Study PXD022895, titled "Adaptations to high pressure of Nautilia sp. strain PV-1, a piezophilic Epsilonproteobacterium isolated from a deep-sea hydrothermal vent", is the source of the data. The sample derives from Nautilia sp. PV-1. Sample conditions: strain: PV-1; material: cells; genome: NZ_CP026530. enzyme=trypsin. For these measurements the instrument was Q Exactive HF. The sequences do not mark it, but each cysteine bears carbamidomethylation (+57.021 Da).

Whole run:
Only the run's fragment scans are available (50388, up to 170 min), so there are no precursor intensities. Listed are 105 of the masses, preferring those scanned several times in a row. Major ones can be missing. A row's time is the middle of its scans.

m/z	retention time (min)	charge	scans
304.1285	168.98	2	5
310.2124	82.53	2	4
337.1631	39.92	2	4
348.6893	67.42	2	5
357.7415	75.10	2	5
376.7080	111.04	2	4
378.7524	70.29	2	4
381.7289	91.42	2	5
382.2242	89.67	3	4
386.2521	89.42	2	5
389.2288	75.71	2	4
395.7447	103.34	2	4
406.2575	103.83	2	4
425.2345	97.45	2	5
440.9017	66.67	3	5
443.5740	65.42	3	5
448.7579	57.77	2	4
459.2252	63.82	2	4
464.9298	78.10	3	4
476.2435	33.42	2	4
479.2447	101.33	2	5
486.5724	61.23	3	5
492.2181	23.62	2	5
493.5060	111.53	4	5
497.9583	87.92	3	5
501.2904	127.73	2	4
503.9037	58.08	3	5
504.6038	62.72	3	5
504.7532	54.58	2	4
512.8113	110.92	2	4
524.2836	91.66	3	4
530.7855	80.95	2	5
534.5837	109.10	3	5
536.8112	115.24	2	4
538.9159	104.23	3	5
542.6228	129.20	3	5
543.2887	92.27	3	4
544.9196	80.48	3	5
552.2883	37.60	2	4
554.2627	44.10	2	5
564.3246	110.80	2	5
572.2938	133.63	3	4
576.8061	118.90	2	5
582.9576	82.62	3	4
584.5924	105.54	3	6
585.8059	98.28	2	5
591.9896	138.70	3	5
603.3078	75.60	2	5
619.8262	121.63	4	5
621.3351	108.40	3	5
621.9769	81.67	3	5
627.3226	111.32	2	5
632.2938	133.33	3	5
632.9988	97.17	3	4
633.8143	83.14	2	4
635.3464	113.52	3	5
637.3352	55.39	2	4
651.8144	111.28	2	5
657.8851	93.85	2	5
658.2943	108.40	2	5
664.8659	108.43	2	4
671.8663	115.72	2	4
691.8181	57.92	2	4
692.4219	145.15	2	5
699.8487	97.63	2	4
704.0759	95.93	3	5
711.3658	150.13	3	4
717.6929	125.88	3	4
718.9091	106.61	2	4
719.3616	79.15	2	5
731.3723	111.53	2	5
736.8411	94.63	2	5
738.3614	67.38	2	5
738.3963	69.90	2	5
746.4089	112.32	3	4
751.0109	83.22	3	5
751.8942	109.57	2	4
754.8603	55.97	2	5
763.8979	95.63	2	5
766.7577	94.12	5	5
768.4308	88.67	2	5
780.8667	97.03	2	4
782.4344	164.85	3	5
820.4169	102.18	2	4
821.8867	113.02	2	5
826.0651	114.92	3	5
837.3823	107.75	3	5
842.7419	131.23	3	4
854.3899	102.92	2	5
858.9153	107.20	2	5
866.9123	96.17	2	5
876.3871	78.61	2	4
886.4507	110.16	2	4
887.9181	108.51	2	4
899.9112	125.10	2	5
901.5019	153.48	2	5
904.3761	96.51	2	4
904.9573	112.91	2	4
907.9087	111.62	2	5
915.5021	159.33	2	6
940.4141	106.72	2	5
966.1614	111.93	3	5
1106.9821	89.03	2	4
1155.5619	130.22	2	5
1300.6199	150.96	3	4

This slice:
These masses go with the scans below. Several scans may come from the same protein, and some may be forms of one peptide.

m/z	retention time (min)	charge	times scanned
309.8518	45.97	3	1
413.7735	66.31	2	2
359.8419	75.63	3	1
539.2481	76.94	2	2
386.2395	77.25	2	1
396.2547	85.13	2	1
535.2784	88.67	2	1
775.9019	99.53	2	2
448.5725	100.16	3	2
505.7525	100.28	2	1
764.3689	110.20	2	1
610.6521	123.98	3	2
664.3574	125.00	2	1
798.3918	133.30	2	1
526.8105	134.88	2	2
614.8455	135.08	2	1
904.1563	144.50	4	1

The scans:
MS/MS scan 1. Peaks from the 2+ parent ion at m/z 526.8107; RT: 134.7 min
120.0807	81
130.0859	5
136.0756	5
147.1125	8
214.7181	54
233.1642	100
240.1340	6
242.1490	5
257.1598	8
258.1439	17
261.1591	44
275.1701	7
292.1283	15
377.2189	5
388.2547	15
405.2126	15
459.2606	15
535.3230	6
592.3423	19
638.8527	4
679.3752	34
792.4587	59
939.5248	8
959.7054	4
Annotation: 147.1125 -> y1 | 275.1701 -> y2 | 388.2547 -> y3 | 535.3230 -> y4 | 592.3423 -> y5 | 679.3752 -> y6 | 792.4587 -> y7 | 939.5248 -> y8 | 261.1591 -> b2 | 130.0859 -> y1-17 | 257.1598 -> y2-18 | 258.1439 -> y2-17 | 233.1642 -> a2 | 242.1490 -> internal LQ | 292.1283 -> internal SGF | 405.2126 -> internal FLSG | 120.0807 -> imm F
Putative peptide: LFLSGFLQK
Confidence in the match: 0.99
Other contenders: none
Source protein: Major facilitator superfamily MFS_1 (NAMH_1465, B9L669, Nautilia profundicola)

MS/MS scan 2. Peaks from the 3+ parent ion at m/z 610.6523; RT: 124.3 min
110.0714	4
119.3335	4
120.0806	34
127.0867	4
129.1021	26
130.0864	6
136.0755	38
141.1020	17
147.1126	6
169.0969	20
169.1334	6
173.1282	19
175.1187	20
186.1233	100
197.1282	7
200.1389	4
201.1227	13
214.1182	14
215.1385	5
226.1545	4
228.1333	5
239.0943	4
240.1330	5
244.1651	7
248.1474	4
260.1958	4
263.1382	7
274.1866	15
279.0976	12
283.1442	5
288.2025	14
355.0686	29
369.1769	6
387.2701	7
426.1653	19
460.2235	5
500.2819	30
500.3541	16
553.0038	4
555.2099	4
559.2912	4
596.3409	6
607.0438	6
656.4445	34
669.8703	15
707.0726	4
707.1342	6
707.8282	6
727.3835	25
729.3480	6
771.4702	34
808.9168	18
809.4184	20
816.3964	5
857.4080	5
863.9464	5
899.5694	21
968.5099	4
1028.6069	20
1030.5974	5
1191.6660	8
Annotation: 175.1187 -> y1 | 274.1866 -> y2 | 387.2701 -> y3 | 500.3541 -> y4 | 656.4445 -> y6 | 771.4702 -> y7 | 899.5694 -> y8 | 1028.6069 -> y9 | 1191.6660 -> y10 | 596.3409 -> y10^2+ | 669.8703 -> y11^2+ | 727.3835 -> y12^2+ | 808.9168 -> y13^2+ | 214.1182 -> b2 | 186.1233 -> a2 | 263.1382 -> internal VY | 279.0976 -> internal YD | 426.1653 -> internal YDF | 555.2099 -> internal DFYE | 120.0806 -> imm F | 136.0755 -> imm Y | 809.4184 -> y13^2+ isotope
Putative peptide: NVYDFYEKDGVLIVR
Confidence in the match: 0.99
Other contenders: none
Source protein: Major facilitator superfamily MFS_1 (NAMH_1465, B9L669, Nautilia profundicola)

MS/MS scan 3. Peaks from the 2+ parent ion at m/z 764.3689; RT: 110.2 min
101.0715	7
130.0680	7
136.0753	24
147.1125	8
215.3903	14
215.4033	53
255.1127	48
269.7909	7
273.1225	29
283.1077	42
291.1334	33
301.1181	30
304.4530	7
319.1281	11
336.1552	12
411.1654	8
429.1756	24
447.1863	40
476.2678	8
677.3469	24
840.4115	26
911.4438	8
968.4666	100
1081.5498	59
Annotation: nothing assigned
Putative peptide: no reliable match

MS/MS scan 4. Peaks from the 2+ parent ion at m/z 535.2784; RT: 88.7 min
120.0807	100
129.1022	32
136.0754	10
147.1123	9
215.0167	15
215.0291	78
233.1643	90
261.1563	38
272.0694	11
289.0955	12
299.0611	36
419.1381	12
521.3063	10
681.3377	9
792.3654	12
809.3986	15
Annotation: 147.1123 -> y1 | 521.3063 -> y4 | 681.3377 -> y5 | 261.1563 -> b2 | 809.3986 -> b6 | 129.1022 -> y1-18 | 792.3654 -> b6-17 | 233.1643 -> a2 | 289.0955 -> internal QC | 120.0807 -> imm F
Putative peptide: FIQCFINK
Confidence in the match: 0.99
Other contenders: none
Source protein: phosphatidylserine decarboxylase (psd, B9L7H4, Nautilia profundicola)

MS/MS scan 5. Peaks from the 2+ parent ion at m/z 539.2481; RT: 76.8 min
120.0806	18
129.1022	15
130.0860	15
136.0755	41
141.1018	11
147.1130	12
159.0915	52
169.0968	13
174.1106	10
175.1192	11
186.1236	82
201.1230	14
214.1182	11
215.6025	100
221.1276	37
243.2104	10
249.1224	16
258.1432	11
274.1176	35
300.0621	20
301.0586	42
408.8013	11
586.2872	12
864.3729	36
Annotation: 147.1130 -> y1 | 586.2872 -> y4 | 864.3729 -> y6 | 214.1182 -> b2 | 129.1022 -> y1-18 | 130.0860 -> y1-17 | 258.1432 -> y2-18 | 186.1236 -> a2 | 120.0806 -> imm F | 136.0755 -> imm Y
Putative peptide: NVYDFYEK
Confidence in the match: 0.90
Other contenders: none
Source protein: Major facilitator superfamily MFS_1 (NAMH_1465, B9L669, Nautilia profundicola)

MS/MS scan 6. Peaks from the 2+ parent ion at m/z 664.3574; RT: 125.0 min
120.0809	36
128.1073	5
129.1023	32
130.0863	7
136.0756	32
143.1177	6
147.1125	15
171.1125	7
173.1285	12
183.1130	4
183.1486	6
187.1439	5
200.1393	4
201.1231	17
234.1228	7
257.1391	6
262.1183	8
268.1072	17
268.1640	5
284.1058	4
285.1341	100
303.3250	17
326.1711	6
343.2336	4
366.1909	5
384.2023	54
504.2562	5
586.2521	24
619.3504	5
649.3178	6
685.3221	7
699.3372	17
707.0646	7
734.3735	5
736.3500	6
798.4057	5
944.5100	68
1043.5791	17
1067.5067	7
Annotation: 147.1125 -> y1 | 619.3504 -> y5 | 734.3735 -> y6 | 944.5100 -> y8 | 1043.5791 -> y9 | 285.1341 -> b2 | 384.2023 -> b3 | 129.1023 -> y1-18 | 130.0863 -> y1-17 | 366.1909 -> b3-18 | 257.1391 -> a2 | 326.1711 -> internal PID | 586.2521 -> internal PIDME | 699.3372 -> internal PIDMEI | 120.0809 -> imm F
Putative peptide: FHVPIDMEIVK
Confidence in the match: 0.99
Other contenders: none
Source protein: phosphatidylserine decarboxylase (psd, B9L7H4, Nautilia profundicola)

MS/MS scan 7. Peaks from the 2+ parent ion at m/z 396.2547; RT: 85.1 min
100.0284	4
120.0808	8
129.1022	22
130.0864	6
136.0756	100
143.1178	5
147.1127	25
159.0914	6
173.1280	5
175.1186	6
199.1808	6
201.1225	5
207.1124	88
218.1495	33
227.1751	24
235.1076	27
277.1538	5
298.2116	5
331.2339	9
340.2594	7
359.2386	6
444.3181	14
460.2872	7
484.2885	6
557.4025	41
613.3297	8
Annotation: 147.1127 -> y1 | 218.1495 -> y2 | 331.2339 -> y3 | 444.3181 -> y4 | 557.4025 -> y5 | 235.1076 -> b2 | 129.1022 -> y1-18 | 130.0864 -> y1-17 | 201.1225 -> y2-17 | 207.1124 -> a2 | 199.1808 -> internal IL-28 | 227.1751 -> internal IL | 277.1538 -> internal YI | 298.2116 -> internal LLA | 340.2594 -> internal ILL | 136.0756 -> imm Y
Putative peptide: AYILLAK
Confidence in the match: 0.90
Other contenders: none
Source protein: RNA pseudouridylate synthase (NAMH_1515, B9L6B7, Nautilia profundicola)
Another precursor seems to contribute: RVLDELTLAR [z=3] - 175.1186 -> y1 | 359.2386 -> y3 | 460.2872 -> y4 | 484.2885 -> b4 | 613.3297 -> b5

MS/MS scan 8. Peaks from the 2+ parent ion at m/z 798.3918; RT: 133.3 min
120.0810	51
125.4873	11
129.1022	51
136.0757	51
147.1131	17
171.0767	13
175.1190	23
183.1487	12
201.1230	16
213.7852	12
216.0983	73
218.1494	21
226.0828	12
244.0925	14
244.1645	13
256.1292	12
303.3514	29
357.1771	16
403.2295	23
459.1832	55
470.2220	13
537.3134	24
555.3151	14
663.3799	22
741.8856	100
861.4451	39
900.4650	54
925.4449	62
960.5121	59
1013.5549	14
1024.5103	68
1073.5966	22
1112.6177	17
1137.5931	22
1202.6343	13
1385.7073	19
Annotation: 175.1190 -> y1 | 403.2295 -> y3 | 663.3799 -> y5 | 925.4449 -> y7 | 1024.5103 -> y8 | 1137.5931 -> y9 | 216.0983 -> b2 | 459.1832 -> b4 | 861.4451 -> y7-64 | 960.5121 -> y8-64 | 1073.5966 -> y9-64 | 1202.6343 -> y10-64 | 357.1771 -> internal NEL | 120.0810 -> imm F
Putative peptide: NTNELVM[Oxidation]DFLVER
Confidence in the match: 0.95
Other contenders: none
Source protein: FAD-dependent oxidoreductase (NAMH_1563, B9L6G4, Nautilia profundicola)

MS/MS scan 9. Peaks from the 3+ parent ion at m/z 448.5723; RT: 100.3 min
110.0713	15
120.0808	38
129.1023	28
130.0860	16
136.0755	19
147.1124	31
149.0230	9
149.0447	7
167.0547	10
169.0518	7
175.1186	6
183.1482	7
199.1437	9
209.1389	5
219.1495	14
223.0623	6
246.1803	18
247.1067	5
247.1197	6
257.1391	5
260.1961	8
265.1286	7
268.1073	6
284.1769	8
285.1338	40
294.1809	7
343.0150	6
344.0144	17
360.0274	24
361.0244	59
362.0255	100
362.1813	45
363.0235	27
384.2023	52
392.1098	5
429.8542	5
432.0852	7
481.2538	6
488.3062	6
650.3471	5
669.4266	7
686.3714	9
Against scan 6, this peptide measures about 15.99 Da heavier. Shared peaks include that scan's b2, b3 and y1.
Annotation: 147.1124 -> y1 | 246.1803 -> y2 | 488.3062 -> y4 | 285.1338 -> b2 | 384.2023 -> b3 | 481.2538 -> b4 | 129.1023 -> y1-18 | 130.0860 -> y1-17 | 686.3714 -> y6-64 | 257.1391 -> a2 | 392.1098 -> internal DM[Oxidation]E | 110.0713 -> imm H | 120.0808 -> imm F
Putative peptide: FHVPIDM[Oxidation]EIVK
Confidence in the match: 0.99
Other contenders: none
Source protein: phosphatidylserine decarboxylase (psd, B9L7H4, Nautilia profundicola)

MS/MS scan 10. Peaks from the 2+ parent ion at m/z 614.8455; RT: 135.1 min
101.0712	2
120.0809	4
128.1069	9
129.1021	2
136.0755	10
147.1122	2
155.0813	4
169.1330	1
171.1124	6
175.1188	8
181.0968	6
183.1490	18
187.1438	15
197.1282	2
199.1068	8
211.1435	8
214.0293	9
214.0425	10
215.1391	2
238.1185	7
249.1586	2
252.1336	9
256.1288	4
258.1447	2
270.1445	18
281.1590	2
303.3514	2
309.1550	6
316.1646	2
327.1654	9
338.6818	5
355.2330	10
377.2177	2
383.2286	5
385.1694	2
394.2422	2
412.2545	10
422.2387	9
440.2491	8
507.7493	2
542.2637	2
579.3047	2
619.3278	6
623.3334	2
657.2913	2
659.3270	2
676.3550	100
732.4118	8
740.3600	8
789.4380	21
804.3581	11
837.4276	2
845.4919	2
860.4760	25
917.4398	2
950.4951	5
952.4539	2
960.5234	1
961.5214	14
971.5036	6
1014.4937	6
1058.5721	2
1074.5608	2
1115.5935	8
Annotation: 175.1188 -> y1 | 579.3047 -> y4 | 676.3550 -> y5 | 338.6818 -> y5^2+ | 789.4380 -> y6 | 860.4760 -> y7 | 961.5214 -> y8 | 1058.5721 -> y9 | 1115.5935 -> y10 | 171.1124 -> b2 | 440.2491 -> b5 | 659.3270 -> y5-17 | 422.2387 -> b5-18 | 412.2545 -> a5 | 155.0813 -> internal GP | 181.0968 -> internal PT-18 | 183.1490 -> internal IP-28 | 199.1068 -> internal PT | 211.1435 -> internal IP | 238.1185 -> internal GPT-18 | 252.1336 -> internal PTA-18 | 256.1288 -> internal GPT | 270.1445 -> internal PTA | 316.1646 -> internal PAF | 327.1654 -> internal GPTA | 383.2286 -> internal PTAI | 120.0809 -> imm F
Putative peptide: IGPTAIPAFWR
Confidence in the match: 0.99
Other contenders: none
Source protein: FAD-dependent oxidoreductase (NAMH_1563, B9L6G4, Nautilia profundicola)

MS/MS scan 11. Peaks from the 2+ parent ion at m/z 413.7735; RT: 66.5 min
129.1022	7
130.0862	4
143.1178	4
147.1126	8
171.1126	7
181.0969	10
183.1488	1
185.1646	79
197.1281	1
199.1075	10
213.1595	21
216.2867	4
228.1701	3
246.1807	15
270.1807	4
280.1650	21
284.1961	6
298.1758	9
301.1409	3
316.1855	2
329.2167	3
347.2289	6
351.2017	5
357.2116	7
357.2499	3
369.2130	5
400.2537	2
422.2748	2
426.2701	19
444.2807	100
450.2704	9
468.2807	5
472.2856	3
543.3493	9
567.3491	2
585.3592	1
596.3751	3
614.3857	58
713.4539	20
Annotation: nothing assigned
Putative peptide: no peptide assigned

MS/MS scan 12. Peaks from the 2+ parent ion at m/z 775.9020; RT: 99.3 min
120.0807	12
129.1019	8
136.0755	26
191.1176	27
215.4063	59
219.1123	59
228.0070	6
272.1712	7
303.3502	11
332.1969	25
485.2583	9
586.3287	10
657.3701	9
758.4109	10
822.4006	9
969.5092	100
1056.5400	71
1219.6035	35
Annotation: 586.3287 -> y5 | 657.3701 -> y6 | 758.4109 -> y7 | 969.5092 -> y9 | 485.2583 -> y9^2+ | 1056.5400 -> y10 | 1219.6035 -> y11 | 219.1123 -> b2 | 332.1969 -> b3 | 191.1176 -> a2 | 120.0807 -> imm F | 136.0755 -> imm Y
Putative peptide: FALYSPNTASVNPR[Methyl]
Confidence in the match: 0.50
Other contenders: none
Source protein: FAD-dependent oxidoreductase (NAMH_1563, B9L6G4, Nautilia profundicola), if the peptide is right

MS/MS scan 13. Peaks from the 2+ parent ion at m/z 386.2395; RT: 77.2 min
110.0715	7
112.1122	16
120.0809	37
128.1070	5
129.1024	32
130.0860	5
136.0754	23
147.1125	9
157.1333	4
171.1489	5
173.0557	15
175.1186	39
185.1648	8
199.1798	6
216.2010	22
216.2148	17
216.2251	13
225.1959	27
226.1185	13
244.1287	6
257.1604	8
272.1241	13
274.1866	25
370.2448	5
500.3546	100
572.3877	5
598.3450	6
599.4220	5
Compared with scan 2, the neutral mass is about 1058.47 Da lighter. The peaks in common include that scan's y1, y2 and y4.
Annotation: 175.1186 -> y1 | 274.1866 -> y2 | 500.3546 -> y4 | 599.4220 -> y5 | 173.0557 -> b2 | 272.1241 -> b3 | 257.1604 -> y2-17 | 370.2448 -> y3-17 | 244.1287 -> a3
Putative peptide: DGVLIVR
Confidence in the match: 0.90
Other contenders: none
Source protein: Major facilitator superfamily MFS_1 (NAMH_1465, B9L669, Nautilia profundicola)

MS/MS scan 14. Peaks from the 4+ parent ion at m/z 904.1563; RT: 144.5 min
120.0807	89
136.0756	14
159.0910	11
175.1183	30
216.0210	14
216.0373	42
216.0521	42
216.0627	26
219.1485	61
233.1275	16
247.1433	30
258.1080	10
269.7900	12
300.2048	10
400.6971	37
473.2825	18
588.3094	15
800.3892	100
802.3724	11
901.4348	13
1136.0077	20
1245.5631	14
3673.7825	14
Annotation: nothing assigned
Putative peptide: unidentified

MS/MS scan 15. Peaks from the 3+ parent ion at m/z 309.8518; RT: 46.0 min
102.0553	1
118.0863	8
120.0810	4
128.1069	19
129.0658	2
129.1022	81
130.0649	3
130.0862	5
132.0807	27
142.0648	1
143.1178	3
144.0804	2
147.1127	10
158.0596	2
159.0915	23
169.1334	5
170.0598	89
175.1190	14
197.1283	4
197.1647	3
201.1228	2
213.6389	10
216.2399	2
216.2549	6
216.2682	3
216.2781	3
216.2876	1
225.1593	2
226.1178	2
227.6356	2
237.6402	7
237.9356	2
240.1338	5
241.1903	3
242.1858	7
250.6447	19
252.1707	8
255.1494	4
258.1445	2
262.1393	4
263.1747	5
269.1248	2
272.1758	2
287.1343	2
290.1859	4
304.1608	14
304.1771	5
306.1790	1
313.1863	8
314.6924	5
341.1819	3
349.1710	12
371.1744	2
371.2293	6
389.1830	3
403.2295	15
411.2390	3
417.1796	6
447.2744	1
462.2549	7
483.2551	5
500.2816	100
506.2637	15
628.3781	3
Annotation: 175.1190 -> y1 | 304.1608 -> y2 | 403.2295 -> y3 | 500.2816 -> y4 | 250.6447 -> y4^2+ | 628.3781 -> y5 | 314.6924 -> y5^2+ | 287.1343 -> y2-17 | 483.2551 -> y4-17 | 306.1790 -> y5-17^2+ | 411.2390 -> b3-17 | 272.1758 -> a2 | 304.1771 -> precursor-17^3+ | 102.0553 -> imm E | 159.0915 -> imm W
Putative peptide: WIKPVER
Confidence in the match: 0.99
Other contenders: none
Source protein: Integral membrane protein (NAMH_0271, B9L7T6, Nautilia profundicola)

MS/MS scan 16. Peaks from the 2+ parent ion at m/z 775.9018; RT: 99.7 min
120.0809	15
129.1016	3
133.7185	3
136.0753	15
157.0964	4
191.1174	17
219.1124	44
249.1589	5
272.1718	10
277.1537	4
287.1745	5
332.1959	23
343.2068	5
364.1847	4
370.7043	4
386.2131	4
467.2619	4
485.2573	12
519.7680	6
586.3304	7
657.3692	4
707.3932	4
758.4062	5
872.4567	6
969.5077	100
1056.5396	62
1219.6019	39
Annotation: nothing assigned
Putative peptide: unidentified

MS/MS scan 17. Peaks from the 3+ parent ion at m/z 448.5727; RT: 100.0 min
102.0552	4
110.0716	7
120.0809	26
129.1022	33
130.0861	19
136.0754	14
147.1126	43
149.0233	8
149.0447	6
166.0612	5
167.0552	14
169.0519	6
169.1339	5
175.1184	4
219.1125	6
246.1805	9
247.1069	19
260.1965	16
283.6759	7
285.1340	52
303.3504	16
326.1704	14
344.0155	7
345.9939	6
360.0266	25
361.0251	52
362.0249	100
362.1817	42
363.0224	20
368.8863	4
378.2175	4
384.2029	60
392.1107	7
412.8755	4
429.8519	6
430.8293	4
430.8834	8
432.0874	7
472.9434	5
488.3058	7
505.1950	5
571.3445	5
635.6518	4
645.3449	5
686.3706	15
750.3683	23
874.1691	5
The same precursor as scan 9 and at about the same time. Shared peaks include scan 9's b2, b3, y1, y2 and y4.
Annotation: 147.1126 -> y1 | 246.1805 -> y2 | 488.3058 -> y4 | 750.3683 -> y6 | 285.1340 -> b2 | 384.2029 -> b3 | 129.1022 -> y1-18 | 130.0861 -> y1-17 | 571.3445 -> y5-64 | 686.3706 -> y6-64 | 326.1704 -> internal PID | 392.1107 -> internal DM[Oxidation]E | 505.1950 -> internal IDM[Oxidation]E | 102.0552 -> imm E | 110.0716 -> imm H | 120.0809 -> imm F
Putative peptide: FHVPIDM[Oxidation]EIVK
Confidence in the match: 0.99
Other contenders: none
Source protein: phosphatidylserine decarboxylase (psd, B9L7H4, Nautilia profundicola)

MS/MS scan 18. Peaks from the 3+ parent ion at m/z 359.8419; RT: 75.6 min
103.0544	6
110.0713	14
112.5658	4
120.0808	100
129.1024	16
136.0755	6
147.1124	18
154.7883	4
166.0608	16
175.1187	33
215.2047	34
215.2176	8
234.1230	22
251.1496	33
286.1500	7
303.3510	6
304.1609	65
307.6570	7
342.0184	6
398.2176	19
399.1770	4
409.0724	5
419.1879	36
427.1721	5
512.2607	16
Annotation: 175.1187 -> y1 | 304.1609 -> y2 | 419.1879 -> y3 | 251.1496 -> b2 | 398.2176 -> b3 | 512.2607 -> b4 | 286.1500 -> y2-18 | 399.1770 -> internal HFN | 110.0713 -> imm H | 120.0808 -> imm F
Putative peptide: IHFNFDER
Confidence in the match: 0.99
Other contenders: none
Source protein: phosphatidylserine decarboxylase (psd, B9L7H4, Nautilia profundicola)

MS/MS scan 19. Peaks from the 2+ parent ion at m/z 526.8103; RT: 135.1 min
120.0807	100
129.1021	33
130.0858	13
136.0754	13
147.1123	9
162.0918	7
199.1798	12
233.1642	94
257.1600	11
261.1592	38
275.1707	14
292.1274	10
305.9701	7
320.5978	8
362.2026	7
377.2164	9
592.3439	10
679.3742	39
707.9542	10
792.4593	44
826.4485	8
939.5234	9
Same precursor as scan 1 and at about the same time. Shared peaks include scan 1's b2, y1, y2, y5, y6, y7 and y8.
Annotation: 147.1123 -> y1 | 275.1707 -> y2 | 592.3439 -> y5 | 679.3742 -> y6 | 792.4593 -> y7 | 939.5234 -> y8 | 261.1592 -> b2 | 129.1021 -> y1-18 | 130.0858 -> y1-17 | 257.1600 -> y2-18 | 233.1642 -> a2 | 292.1274 -> internal SGF | 120.0807 -> imm F
Putative peptide: LFLSGFLQK
Confidence in the match: 0.99
Other contenders: none
Source protein: Major facilitator superfamily MFS_1 (NAMH_1465, B9L669, Nautilia profundicola)

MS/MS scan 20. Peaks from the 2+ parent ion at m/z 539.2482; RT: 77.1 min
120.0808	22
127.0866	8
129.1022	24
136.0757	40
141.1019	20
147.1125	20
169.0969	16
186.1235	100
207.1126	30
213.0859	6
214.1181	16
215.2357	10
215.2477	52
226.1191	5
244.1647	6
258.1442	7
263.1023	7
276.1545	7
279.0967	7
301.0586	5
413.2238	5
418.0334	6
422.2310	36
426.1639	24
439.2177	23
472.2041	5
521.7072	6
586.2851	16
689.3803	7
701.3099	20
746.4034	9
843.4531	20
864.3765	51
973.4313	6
The same precursor as scan 5 and at about the same time. Recurring here: scan 5's b2, y1, y4 and y6.
Annotation: 147.1125 -> y1 | 276.1545 -> y2 | 439.2177 -> y3 | 586.2851 -> y4 | 701.3099 -> y5 | 864.3765 -> y6 | 214.1181 -> b2 | 129.1022 -> y1-18 | 258.1442 -> y2-18 | 186.1235 -> a2 | 263.1023 -> internal DF | 279.0967 -> internal YD | 426.1639 -> internal YDF | 120.0808 -> imm F | 136.0757 -> imm Y
Putative peptide: NVYDFYEK
Confidence in the match: 0.99
Other contenders: none
Source protein: Major facilitator superfamily MFS_1 (NAMH_1465, B9L669, Nautilia profundicola)

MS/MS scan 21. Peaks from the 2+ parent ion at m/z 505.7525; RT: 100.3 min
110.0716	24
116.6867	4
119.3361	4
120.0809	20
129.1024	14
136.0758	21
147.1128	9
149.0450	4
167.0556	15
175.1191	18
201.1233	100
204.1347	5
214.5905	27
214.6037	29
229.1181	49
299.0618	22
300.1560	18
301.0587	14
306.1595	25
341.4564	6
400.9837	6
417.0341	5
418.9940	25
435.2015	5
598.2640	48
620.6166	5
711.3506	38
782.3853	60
Annotation: 175.1191 -> y1 | 306.1595 -> y2 | 435.2015 -> y3 | 598.2640 -> y4 | 711.3506 -> y5 | 782.3853 -> y6 | 229.1181 -> b2 | 300.1560 -> b3 | 201.1233 -> a2 | 136.0758 -> imm Y
Putative peptide: DLALYEMR
Confidence in the match: 0.99
Other contenders: none
Source protein: FAD-dependent oxidoreductase (NAMH_1563, B9L6G4, Nautilia profundicola)

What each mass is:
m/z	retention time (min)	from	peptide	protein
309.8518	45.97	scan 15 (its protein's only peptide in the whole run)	WIKPVER	Integral membrane protein (B9L7T6) (rests on one peptide)
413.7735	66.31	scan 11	no label	-
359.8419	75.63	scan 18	IHFNFDER	psd
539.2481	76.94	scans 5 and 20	NVYDFYEK	Major facilitator superfamily MFS_1 (B9L669)
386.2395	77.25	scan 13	DGVLIVR	Major facilitator superfamily MFS_1 (B9L669)
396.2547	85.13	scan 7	AYILLAK	RNA pseudouridylate synthase (B9L6B7)
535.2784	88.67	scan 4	FIQCFINK	psd
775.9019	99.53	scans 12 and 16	FALYSPNTASVNPR[Methyl] (uncertain)	FAD-dependent oxidoreductase (B9L6G4), if the peptide is right
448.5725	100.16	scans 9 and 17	FHVPIDM[Oxidation]EIVK	psd
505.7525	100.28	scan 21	DLALYEMR	FAD-dependent oxidoreductase (B9L6G4)
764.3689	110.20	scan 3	no label	-
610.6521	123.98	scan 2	NVYDFYEKDGVLIVR	Major facilitator superfamily MFS_1 (B9L669)
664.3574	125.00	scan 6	FHVPIDMEIVK	psd
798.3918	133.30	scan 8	NTNELVM[Oxidation]DFLVER	FAD-dependent oxidoreductase (B9L6G4)
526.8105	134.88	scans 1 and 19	LFLSGFLQK	Major facilitator superfamily MFS_1 (B9L669)
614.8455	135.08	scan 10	IGPTAIPAFWR	FAD-dependent oxidoreductase (B9L6G4)
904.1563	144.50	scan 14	no label	-

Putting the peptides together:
- Scans 1, 2, 5, 13, 19 and 20: 4 peptides of Major facilitator superfamily MFS_1 (NAMH_1465, B9L669, Nautilia profundicola). These scans cover residues 200-208 and 397-411 of its 414 residues.
- Scans 4, 6, 9, 17 and 18: 3 peptides of phosphatidylserine decarboxylase (psd, B9L7H4, Nautilia profundicola). These scans cover residues 22-29, 130-140 and 193-200 of its 262 residues.
- Scans 8, 10 and 21: 3 peptides of FAD-dependent oxidoreductase (NAMH_1563, B9L6G4, Nautilia profundicola). These scans cover residues 249-259, 293-300 and 337-349 of its 382 residues. Scan 12 may belong here too.